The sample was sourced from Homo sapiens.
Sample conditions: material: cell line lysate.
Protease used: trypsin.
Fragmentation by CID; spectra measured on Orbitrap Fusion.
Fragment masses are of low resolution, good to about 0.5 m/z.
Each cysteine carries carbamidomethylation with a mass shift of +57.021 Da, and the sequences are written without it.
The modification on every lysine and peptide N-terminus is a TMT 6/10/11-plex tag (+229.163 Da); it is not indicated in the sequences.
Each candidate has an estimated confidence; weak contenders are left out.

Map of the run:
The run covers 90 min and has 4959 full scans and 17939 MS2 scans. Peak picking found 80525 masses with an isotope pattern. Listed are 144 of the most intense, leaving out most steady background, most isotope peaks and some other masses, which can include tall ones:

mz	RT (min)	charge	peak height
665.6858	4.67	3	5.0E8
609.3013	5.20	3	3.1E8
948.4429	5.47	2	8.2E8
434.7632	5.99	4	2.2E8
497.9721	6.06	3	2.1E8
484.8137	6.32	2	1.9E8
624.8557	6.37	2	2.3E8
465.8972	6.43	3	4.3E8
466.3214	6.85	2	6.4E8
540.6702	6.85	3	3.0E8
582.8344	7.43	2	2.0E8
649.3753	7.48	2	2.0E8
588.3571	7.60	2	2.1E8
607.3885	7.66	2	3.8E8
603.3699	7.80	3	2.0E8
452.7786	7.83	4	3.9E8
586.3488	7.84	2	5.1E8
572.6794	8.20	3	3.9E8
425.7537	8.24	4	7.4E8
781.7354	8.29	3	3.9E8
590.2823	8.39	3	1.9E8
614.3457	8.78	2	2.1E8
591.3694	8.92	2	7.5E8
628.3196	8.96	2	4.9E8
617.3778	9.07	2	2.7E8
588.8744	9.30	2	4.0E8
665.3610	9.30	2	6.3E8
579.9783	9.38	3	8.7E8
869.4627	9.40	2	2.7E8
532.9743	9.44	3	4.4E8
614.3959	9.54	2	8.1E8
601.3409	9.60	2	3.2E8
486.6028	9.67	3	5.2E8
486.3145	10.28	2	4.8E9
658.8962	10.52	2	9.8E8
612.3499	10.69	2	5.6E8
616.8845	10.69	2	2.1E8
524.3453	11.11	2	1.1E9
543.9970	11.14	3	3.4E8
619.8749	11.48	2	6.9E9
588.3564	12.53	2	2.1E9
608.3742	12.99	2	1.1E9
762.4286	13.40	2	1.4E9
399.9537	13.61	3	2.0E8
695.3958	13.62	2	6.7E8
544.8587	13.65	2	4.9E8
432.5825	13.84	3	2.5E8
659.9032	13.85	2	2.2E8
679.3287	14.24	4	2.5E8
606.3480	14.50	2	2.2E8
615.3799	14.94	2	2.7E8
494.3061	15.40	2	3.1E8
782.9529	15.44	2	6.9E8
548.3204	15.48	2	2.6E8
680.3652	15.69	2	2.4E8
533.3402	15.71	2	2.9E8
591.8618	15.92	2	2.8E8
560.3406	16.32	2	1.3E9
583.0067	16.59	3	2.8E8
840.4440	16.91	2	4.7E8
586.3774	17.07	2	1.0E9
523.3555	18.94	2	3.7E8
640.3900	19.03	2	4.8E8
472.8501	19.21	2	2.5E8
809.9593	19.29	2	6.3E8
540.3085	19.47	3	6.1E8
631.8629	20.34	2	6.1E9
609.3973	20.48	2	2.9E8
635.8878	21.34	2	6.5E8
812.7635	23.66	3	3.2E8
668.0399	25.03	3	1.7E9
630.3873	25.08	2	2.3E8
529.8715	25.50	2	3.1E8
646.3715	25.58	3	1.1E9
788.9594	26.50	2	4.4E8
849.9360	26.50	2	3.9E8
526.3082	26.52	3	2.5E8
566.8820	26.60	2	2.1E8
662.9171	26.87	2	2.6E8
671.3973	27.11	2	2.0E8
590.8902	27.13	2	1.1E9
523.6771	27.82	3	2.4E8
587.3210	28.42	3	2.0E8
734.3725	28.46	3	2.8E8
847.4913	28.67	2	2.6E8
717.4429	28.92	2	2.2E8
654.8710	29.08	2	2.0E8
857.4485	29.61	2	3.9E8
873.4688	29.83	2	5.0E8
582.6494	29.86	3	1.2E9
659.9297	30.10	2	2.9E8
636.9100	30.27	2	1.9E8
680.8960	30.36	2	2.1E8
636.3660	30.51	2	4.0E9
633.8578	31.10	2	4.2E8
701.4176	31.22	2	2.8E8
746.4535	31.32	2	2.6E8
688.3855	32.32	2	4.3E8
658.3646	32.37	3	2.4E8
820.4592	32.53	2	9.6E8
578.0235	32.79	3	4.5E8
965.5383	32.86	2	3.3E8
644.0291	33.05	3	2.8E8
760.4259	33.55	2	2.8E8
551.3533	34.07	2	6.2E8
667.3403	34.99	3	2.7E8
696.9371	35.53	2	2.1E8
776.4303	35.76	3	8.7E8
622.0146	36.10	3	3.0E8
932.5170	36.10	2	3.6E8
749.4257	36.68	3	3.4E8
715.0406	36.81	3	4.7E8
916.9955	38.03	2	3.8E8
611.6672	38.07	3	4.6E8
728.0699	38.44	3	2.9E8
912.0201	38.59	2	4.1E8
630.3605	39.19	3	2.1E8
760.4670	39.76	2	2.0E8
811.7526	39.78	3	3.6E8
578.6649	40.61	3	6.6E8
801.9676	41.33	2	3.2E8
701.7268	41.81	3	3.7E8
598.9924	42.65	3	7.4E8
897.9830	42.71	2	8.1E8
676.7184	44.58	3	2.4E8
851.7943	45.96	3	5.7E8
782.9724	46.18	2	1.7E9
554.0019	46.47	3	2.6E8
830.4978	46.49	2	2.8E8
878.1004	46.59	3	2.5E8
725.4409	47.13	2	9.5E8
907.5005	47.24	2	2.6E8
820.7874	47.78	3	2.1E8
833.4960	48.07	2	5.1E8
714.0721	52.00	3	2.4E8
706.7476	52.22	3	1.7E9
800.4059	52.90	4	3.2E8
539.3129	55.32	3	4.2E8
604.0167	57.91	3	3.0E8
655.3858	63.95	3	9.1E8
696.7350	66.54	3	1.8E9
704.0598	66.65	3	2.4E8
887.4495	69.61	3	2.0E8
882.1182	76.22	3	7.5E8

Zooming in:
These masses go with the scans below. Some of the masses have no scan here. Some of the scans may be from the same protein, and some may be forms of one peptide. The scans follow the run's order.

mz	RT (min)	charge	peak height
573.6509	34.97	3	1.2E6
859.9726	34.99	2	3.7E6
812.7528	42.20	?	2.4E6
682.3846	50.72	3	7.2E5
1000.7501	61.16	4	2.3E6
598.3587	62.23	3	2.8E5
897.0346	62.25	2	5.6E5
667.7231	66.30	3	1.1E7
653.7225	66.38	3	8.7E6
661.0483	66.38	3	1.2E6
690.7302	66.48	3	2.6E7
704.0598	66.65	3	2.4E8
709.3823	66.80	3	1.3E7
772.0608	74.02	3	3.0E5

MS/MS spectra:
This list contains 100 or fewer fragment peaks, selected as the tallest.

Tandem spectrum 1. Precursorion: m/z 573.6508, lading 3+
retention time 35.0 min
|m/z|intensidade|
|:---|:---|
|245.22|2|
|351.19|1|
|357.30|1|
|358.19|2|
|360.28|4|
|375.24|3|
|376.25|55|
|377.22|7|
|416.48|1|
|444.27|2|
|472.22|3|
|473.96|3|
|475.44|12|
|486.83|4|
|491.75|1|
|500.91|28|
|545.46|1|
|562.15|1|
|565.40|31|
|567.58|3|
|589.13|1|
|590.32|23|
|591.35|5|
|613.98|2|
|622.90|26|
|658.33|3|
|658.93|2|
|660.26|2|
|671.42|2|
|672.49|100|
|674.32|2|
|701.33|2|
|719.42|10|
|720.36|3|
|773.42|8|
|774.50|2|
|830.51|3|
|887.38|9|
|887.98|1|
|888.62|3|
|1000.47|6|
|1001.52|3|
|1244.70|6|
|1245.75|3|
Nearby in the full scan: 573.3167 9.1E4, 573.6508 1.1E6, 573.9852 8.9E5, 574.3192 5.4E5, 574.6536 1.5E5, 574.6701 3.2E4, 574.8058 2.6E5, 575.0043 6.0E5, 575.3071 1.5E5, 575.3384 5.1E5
Marked peaks:
360.28 → y4^2
376.25 → y1
377.22 → y1 13C
444.27 → b6^2
473.96 → y7^2
475.44 → y2
500.91 → b7^2
565.40 → b8^2
590.32 → y3
591.35 → y3 13C
622.90 → b9^2
672.49 → b10^2
701.33 → y4-H2O
719.42 → y4
720.36 → y4 13C
773.42 → b4
774.50 → b4 13C
830.51 → b5
887.38 → b6
1000.47 → b7
1001.52 → b7 13C
1244.70 → b9
1245.75 → b9 13C
Top hit: WEDIGGLEDVK
Reliability: confident
Protein: Transitional endoplasmic reticulum ATPase (VCP, P55072)

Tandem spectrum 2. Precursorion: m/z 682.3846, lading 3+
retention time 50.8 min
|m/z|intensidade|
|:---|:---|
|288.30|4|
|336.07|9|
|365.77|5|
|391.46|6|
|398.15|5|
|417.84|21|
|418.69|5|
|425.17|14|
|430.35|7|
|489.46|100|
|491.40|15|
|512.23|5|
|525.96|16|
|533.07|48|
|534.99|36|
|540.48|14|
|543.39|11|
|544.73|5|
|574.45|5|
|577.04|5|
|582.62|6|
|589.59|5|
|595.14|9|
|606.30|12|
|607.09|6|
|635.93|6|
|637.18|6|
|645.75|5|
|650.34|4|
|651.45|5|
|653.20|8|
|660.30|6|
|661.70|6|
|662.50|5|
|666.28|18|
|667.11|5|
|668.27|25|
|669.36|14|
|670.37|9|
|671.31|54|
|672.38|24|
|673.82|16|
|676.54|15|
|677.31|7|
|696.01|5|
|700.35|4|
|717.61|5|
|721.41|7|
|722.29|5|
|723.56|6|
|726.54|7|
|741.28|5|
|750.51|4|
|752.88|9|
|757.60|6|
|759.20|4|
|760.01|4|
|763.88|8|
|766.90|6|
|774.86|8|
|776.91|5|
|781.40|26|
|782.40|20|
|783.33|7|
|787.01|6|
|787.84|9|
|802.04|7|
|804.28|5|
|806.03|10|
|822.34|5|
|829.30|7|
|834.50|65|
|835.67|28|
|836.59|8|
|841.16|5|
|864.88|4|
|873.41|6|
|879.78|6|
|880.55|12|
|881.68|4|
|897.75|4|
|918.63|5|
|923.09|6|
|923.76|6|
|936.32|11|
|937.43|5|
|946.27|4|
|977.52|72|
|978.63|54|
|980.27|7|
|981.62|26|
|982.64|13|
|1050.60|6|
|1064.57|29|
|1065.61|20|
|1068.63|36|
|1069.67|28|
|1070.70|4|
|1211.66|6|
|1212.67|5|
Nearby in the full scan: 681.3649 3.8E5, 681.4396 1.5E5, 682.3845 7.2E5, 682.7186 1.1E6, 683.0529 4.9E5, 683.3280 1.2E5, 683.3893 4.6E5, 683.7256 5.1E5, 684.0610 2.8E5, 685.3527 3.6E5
Marked peaks:
417.84 → b5^2
425.17 → y3
430.35 → b2
489.46 → y8^2
491.40 → b6^2
525.96 → b7-H2O^2
533.07 → y9^2
534.99 → b7^2
540.48 → y4
543.39 → b3
606.30 → y10^2
650.34 → y5-H2O
668.27 → y5
669.36 → y5 13C
671.31 → b4
672.38 → b4 13C
676.54 → prec-H2O^3
781.40 → y6
834.50 → b5
835.67 → b5 13C
880.55 → y7
881.68 → y7 13C
936.32 → b14^2
977.52 → y8
978.63 → y8 13C
981.62 → b6
982.64 → b6 13C
1064.57 → y9
1065.61 → y9 13C
1068.63 → b7
1069.67 → b7 13C
1211.66 → y10
1212.67 → y10 13C
Top hit: SLIQYFSPVIQDHLR
Reliability: confident
Protein: Spatacsin (SPG11, Q96JI7)

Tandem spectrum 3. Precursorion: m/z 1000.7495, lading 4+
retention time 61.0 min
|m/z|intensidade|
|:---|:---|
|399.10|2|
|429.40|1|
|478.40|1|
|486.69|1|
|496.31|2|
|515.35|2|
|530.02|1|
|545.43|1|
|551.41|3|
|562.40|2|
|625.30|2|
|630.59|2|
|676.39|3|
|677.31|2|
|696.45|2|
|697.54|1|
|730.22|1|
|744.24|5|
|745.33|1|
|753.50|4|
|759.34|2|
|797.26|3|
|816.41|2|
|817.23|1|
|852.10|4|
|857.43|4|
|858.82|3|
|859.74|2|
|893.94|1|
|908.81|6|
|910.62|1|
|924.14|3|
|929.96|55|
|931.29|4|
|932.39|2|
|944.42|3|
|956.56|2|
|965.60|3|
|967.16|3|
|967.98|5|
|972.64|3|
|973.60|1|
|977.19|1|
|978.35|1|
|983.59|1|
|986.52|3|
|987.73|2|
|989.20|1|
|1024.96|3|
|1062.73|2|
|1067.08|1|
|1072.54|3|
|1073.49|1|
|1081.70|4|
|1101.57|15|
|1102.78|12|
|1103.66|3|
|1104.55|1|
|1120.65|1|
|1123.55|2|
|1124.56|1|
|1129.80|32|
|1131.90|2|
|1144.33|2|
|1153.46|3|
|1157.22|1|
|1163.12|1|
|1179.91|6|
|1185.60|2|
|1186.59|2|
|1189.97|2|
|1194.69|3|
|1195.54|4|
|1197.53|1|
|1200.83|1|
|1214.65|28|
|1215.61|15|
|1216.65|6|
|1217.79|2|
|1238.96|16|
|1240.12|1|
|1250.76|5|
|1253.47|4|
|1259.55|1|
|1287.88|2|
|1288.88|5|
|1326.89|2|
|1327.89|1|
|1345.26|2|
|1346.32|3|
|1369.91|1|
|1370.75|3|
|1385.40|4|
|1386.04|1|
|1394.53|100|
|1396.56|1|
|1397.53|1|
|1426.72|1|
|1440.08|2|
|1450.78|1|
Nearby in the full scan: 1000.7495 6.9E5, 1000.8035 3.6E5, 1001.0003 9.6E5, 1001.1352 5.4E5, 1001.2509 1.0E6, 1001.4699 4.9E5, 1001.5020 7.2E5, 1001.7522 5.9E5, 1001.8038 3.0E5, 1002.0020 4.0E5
Marked peaks:
816.41 → y7
817.23 → y7 13C
857.43 → b6
972.64 → b7
973.60 → b7 13C
986.52 → y9
1101.57 → b8
1123.55 → y10
1124.56 → y10 13C
1194.69 → y21^2
1214.65 → b9
1215.61 → b9 13C
1238.96 → y33^3
1287.88 → y23^2
Top hit: GIDDNLDEIPDGEMPQVDHLVFVVHGIGPVCDLR
Reliability: confident
Protein: SEC23-interacting protein (SEC23IP, Q9Y6Y8)

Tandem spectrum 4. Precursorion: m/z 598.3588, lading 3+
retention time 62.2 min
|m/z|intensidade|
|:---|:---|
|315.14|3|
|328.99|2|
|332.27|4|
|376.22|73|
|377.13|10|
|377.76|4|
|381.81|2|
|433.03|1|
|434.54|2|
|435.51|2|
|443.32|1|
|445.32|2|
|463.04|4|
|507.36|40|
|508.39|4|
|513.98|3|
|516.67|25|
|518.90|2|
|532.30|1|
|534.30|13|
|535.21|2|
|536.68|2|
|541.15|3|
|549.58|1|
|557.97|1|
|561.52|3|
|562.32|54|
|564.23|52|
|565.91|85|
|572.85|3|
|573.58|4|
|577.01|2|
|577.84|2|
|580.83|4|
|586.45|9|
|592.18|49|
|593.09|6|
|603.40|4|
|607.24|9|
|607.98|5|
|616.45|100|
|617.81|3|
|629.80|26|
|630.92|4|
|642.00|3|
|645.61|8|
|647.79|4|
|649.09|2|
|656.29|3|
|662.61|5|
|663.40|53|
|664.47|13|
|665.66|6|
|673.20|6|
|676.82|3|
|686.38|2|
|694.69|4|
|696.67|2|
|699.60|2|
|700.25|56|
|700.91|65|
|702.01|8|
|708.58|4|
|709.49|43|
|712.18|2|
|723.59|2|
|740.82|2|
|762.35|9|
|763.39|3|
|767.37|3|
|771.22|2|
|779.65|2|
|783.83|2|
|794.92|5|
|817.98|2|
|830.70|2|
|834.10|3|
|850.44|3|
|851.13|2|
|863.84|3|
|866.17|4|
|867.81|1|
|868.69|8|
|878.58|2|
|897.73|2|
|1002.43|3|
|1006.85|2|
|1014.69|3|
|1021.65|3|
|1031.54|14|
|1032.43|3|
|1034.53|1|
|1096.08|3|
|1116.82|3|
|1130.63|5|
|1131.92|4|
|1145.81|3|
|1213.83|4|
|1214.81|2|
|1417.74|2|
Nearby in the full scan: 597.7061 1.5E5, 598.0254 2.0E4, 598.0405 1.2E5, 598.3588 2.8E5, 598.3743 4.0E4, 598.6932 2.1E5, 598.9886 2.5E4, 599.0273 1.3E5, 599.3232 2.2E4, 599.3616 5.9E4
Marked peaks:
376.22 → y1
377.13 → y1 13C
507.36 → b7-H2O^2
513.98 → y6^2
516.67 → b7^2
562.32 → y2
565.91 → b8^2
592.18 → prec-H2O^3
607.24 → b9-H2O^2
616.45 → b9^2
663.40 → y3
664.47 → y3 13C
700.25 → b10-H2O^2
709.49 → b10^2
762.35 → y4
763.39 → y4 13C
767.37 → b5
850.44 → b6-H2O
868.69 → b6
1031.54 → b7
1032.43 → b7 13C
1130.63 → b8
1417.74 → b10
Top hit: PVDILTYVTWK
Reliability: confident
Protein: L-lactate dehydrogenase B chain (LDHB, P07195)

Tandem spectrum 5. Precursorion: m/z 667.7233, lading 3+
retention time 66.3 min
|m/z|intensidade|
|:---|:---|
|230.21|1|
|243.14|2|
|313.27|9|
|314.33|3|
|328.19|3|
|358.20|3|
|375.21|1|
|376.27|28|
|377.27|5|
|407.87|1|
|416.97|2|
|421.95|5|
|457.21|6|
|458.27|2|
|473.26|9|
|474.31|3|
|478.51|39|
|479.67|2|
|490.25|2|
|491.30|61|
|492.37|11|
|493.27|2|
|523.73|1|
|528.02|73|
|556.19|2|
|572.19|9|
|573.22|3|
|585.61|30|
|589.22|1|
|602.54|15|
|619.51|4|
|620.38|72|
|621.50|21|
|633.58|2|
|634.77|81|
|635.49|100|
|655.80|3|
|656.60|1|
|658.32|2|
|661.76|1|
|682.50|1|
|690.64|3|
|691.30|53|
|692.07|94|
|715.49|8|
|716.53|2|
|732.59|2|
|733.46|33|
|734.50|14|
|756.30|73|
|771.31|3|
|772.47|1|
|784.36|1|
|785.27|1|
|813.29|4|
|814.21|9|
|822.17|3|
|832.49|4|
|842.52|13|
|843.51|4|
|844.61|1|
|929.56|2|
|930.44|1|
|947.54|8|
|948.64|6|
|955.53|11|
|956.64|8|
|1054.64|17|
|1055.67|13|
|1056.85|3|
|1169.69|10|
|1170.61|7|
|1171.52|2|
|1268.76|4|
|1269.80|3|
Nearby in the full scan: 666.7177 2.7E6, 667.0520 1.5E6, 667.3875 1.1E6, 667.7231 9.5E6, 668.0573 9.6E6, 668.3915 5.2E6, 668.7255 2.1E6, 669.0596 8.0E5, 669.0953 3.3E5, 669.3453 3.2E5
Marked peaks:
376.27 → y1
377.27 → y1 13C
416.97 → y5^2
473.26 → y2-H2O
478.51 → b7^2
491.30 → y2
492.37 → y2 13C
528.02 → b8^2
585.61 → b9^2
620.38 → y3
621.50 → y3 13C
634.77 → b10^2
658.32 → b4
691.30 → b11^2
715.49 → y4-H2O
716.53 → y4-H2O 13C
733.46 → y4
734.50 → y4 13C
756.30 → b12^2
771.31 → b5
772.47 → b5 13C
832.49 → y5
842.52 → b6
843.51 → b6 13C
947.54 → y6
948.64 → y6 13C
955.53 → b7
956.64 → b7 13C
1054.64 → b8
1055.67 → b8 13C
1169.69 → b9
1170.61 → b9 13C
1268.76 → b10
1269.80 → b10 13C
Top hit: LADELALVDVLEDK
Reliability: likely
Close rivals: LADELALVDVIEDK (unlikely)
Protein: L-lactate dehydrogenase B chain (LDHB, P07195) (or a close relative)

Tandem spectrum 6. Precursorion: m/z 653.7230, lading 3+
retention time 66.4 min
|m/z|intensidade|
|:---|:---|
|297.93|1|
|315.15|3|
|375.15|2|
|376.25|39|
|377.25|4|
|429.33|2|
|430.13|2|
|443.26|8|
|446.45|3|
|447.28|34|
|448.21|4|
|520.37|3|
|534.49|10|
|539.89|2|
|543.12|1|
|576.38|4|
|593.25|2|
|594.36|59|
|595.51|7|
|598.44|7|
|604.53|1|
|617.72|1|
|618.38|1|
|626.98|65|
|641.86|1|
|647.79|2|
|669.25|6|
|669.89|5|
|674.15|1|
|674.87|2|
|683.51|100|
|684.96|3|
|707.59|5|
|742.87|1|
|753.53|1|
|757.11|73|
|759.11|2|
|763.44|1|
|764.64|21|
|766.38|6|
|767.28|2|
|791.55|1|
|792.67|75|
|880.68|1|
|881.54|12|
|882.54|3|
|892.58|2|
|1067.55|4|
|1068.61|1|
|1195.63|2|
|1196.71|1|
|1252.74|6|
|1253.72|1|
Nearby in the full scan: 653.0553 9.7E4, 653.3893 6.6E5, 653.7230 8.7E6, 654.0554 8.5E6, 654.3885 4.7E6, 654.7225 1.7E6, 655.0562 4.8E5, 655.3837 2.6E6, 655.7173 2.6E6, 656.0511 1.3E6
Marked peaks:
376.25 → y1
377.25 → y1 13C
429.33 → y2-H2O
443.26 → b2
447.28 → y2
448.21 → y2 13C
534.49 → b7^2
576.38 → y3-H2O
594.36 → y3
595.51 → y3 13C
598.44 → b8^2
626.98 → b9^2
683.51 → b10^2
707.59 → y4
757.11 → b11^2
759.11 → y11^2
764.64 → y5
766.38 → b5
767.28 → b5 13C
792.67 → b12^2
881.54 → b6
882.54 → b6 13C
892.58 → y6
1067.55 → b7
1068.61 → b7 13C
1195.63 → b8
1196.71 → b8 13C
1252.74 → b9
1253.72 → b9 13C
Top hit: NVPLLDWQGIFAK
Reliability: confident
Protein: Endogenous retroviral envelope protein HEMO (ERVMER34-1, Q9H9K5)

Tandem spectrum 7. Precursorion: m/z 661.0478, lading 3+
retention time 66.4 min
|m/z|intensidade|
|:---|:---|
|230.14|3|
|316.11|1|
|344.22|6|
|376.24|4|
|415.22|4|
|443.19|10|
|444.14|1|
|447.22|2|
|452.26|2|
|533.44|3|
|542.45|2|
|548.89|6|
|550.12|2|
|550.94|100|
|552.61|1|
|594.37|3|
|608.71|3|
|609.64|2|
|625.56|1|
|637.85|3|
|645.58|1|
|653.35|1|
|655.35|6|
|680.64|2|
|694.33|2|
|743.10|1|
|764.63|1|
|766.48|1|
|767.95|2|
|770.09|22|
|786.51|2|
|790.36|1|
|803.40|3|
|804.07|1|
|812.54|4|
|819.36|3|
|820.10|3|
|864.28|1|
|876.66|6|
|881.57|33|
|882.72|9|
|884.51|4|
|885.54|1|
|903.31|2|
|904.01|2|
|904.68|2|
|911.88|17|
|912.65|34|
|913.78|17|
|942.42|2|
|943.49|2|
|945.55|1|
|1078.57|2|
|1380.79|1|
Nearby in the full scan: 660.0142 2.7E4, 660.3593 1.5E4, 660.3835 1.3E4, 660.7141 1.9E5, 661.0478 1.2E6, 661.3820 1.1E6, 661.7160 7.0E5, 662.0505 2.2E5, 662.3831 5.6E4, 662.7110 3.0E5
Compared with scan 6, the neutral mass is about 21.97 Da heavier. The peaks in common include scan 6's b2, y1 and y3. Moved by the same mass, divided by the ion's charge: scan 6's b9^2 to 637.85, b11^2 to 767.95, b12^2 to 803.40, y11^2 to 770.09.
Marked peaks:
344.22 → b1
376.24 → y1
415.22 → a2
443.19 → b2
444.14 → b2 13C
452.26 → b6^2
594.37 → y3
637.85 → b9^2
655.35 → prec-H2O^3
767.95 → b11^2
770.09 → y11^2
803.40 → b12^2
819.36 → y12^2
1078.57 → y7
Top hit: NVPLLDWQGIFAK with a sodium ion in place of a proton (+21.982 Da) (unlocalised)
Reliability: probable
Protein: Endogenous retroviral envelope protein HEMO (ERVMER34-1, Q9H9K5)

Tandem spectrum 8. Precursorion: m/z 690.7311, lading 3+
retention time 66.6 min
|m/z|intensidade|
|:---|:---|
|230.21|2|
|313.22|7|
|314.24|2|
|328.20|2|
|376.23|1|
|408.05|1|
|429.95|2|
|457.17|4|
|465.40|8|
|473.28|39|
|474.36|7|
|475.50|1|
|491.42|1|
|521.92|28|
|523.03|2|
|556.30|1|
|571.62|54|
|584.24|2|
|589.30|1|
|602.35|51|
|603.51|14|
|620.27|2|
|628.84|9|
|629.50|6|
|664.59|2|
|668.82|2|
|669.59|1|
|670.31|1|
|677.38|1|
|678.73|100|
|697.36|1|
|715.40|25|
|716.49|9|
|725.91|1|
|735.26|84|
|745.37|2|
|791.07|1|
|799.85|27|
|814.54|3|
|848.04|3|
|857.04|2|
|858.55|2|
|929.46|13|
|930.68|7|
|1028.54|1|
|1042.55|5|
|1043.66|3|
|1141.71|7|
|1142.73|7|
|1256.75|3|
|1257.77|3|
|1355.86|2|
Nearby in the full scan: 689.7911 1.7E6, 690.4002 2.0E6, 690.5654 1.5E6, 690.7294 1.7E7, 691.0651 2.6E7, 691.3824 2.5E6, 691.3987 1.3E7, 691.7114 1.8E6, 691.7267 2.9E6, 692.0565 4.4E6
Marked peaks: none
Top hit: not identified

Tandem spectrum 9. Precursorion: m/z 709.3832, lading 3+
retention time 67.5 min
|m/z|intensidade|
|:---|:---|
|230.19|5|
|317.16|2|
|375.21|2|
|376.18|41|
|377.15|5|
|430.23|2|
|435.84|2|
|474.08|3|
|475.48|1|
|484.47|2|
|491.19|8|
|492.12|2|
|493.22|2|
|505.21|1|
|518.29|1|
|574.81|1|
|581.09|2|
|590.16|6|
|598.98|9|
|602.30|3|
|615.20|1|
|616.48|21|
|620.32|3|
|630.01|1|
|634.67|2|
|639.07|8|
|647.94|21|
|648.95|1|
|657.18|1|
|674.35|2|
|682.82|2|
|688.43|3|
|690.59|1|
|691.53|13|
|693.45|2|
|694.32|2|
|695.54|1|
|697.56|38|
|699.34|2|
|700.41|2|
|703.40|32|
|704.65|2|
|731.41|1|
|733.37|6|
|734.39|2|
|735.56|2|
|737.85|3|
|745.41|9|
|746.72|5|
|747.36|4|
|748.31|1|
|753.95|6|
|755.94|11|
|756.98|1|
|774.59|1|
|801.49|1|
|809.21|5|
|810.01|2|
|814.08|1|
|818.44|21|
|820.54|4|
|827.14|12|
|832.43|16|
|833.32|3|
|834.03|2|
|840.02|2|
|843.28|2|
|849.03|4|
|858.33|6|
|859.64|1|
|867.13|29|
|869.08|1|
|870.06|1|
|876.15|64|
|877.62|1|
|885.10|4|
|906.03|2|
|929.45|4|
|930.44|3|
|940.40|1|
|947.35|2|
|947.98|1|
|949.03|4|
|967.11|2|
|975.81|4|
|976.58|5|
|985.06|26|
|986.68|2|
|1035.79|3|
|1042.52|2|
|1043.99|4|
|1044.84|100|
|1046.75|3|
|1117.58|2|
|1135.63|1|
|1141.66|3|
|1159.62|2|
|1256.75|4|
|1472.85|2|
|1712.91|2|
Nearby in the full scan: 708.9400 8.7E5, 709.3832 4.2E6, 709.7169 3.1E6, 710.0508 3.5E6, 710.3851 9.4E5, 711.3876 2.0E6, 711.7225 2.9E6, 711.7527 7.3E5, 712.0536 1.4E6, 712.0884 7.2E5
Marked peaks: none
Top hit: no confident match

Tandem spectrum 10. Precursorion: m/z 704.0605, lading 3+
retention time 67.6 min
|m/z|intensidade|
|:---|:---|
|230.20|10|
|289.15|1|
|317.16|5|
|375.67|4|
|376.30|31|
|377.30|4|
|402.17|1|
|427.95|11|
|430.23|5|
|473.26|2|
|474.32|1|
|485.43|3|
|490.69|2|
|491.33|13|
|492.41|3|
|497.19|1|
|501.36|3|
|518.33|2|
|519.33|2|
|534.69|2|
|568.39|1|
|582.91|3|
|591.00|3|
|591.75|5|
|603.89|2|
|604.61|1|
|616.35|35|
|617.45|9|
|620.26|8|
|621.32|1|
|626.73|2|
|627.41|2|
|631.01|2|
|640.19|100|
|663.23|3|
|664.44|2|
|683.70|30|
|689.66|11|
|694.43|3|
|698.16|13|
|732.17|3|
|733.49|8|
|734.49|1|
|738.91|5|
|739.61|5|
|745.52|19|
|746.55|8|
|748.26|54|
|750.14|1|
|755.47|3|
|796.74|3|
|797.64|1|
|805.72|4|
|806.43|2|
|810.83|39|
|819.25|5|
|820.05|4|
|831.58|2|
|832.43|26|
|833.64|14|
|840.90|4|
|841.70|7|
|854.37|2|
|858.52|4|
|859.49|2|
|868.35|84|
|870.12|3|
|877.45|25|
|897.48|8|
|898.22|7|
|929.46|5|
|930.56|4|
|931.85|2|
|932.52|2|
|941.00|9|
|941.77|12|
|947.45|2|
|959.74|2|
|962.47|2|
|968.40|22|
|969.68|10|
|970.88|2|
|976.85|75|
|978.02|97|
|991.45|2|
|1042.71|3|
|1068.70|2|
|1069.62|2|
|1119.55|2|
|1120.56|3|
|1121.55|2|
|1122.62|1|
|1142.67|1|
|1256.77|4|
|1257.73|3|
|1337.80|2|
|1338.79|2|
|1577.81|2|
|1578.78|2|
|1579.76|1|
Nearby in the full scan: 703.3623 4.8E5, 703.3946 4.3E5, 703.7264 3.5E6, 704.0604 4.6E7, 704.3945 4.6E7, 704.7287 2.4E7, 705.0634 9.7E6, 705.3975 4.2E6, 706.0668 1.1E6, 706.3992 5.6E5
Marked peaks: none
Top hit: no reliable match

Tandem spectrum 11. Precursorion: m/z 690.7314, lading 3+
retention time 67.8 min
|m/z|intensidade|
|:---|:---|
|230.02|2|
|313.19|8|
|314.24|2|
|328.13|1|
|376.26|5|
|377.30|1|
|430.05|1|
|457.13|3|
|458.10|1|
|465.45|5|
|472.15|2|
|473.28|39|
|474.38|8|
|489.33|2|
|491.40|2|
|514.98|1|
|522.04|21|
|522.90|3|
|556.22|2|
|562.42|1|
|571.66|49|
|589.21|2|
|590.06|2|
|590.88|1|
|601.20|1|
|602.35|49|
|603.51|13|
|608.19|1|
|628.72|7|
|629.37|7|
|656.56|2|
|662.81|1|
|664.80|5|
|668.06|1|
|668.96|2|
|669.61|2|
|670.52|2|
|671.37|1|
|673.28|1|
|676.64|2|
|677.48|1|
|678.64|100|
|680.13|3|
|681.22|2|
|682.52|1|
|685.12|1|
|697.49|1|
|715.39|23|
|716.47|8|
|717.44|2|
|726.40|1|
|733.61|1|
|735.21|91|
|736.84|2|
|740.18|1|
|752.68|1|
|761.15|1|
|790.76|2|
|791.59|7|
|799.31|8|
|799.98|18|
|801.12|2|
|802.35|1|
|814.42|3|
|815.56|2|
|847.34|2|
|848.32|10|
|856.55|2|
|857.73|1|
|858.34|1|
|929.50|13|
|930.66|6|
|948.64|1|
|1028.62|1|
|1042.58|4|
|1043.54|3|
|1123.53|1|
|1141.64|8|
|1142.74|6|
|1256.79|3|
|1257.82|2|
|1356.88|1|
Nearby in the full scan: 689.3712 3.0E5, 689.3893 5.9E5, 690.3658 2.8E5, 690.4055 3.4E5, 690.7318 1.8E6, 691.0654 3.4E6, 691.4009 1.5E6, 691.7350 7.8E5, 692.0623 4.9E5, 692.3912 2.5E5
Marked peaks:
376.26 → y1
377.30 → y1 13C
473.28 → y2
474.38 → y2 13C
522.04 → b8^2
571.66 → y8^2 or b9^2
602.35 → y3
603.51 → y3 13C
628.72 → b10^2
678.64 → b11^2
715.39 → y4
716.47 → y4 13C
735.21 → b12^2
799.31 → b13^2
814.42 → y5
815.56 → y5 13C
848.32 → b14^2
929.50 → y6 or b7
1042.58 → b8
1141.64 → y8 or b9
1256.79 → b10
1257.82 → b10 13C
Top hit: SLADELALVDVLED(-18.01)K
Reliability: probable
Protein: L-lactate dehydrogenase B chain (LDHB, P07195)

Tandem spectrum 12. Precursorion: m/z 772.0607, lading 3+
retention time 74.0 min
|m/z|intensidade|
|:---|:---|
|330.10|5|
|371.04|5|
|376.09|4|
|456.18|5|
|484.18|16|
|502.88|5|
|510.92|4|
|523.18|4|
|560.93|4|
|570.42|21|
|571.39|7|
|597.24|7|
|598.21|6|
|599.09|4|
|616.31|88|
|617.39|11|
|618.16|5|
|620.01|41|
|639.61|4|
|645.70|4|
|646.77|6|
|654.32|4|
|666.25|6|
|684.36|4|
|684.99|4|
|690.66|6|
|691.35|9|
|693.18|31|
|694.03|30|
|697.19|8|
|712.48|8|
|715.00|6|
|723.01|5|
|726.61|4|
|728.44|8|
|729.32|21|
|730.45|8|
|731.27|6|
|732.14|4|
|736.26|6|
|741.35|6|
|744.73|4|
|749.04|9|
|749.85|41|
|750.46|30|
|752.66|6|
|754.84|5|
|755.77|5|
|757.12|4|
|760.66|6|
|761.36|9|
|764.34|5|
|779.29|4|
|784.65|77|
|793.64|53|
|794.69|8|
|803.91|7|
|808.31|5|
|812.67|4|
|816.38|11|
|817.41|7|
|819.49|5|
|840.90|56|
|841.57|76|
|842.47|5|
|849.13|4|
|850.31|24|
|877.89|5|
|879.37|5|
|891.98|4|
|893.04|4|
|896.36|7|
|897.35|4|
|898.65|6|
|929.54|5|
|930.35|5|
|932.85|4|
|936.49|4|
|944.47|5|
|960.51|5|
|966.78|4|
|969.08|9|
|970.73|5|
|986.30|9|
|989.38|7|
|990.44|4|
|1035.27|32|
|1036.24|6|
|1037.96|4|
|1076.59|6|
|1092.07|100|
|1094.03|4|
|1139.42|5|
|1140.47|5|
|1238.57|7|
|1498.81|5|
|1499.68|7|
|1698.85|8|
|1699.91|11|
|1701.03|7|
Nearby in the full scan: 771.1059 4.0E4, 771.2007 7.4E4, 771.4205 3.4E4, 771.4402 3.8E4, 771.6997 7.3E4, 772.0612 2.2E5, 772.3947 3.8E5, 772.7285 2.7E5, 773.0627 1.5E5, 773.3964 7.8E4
Marked peaks:
570.42 → b8^2
597.24 → b3
616.31 → y5
617.39 → y5 13C
620.01 → b9^2
654.32 → b4
693.18 → b10^2
729.32 → y6
730.45 → y6 13C
749.85 → b11^2
784.65 → b12-H2O^2
793.64 → b12^2
816.38 → y7
817.41 → y7 13C
840.90 → b13-H2O^2
850.31 → b13^2
896.36 → b6
897.35 → b6 13C
929.54 → y8
1035.27 → b16^2
1076.59 → y9
1139.42 → b8
1238.57 → b9
1498.81 → b11
1698.85 → b13
1699.91 → y15-H2O
1701.03 → y15-H2O 13C
Top hit: GM(+15.99)YGIENEVFLSLPCILN
Reliability: probable
Protein: L-lactate dehydrogenase B chain (LDHB, P07195)

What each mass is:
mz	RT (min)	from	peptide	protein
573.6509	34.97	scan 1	WEDIGGLEDVK	VCP
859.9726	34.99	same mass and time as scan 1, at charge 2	WEDIGGLEDVK	VCP
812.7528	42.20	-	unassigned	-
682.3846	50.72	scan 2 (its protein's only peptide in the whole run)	SLIQYFSPVIQDHLR	SPG11 (rests on one peptide)
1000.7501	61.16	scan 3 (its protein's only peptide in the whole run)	GIDDNLDEIPDGEMPQVDHLVFVVHGIGPVCDLR	SEC23IP (rests on one peptide)
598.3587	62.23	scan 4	PVDILTYVTWK	LDHB
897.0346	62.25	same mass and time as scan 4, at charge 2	PVDILTYVTWK	LDHB
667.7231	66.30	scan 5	LADELALVDVLEDK (I or L uncertain)	LDHB (or a close relative)
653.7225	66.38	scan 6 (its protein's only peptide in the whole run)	NVPLLDWQGIFAK	ERVMER34-1 (rests on one peptide)
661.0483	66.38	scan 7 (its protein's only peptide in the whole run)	NVPLLDWQGIFAK with a sodium ion in place of a proton (+21.982 Da); the site is not settled	ERVMER34-1 (rests on one peptide)
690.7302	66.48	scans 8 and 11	SLADELALVDVLED(-18.01)K	LDHB
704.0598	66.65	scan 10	unassigned	-
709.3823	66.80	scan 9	unassigned	-
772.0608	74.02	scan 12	GM(+15.99)YGIENEVFLSLPCILN	LDHB

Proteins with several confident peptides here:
- Scans 4, 5, 11 and 12: 4 peptides of L-lactate dehydrogenase B chain (LDHB, P07195). These scans cover residues 44-58, 140-150 and 280-297 of its 334 residues. 1 of the peptides could also come from a close relative.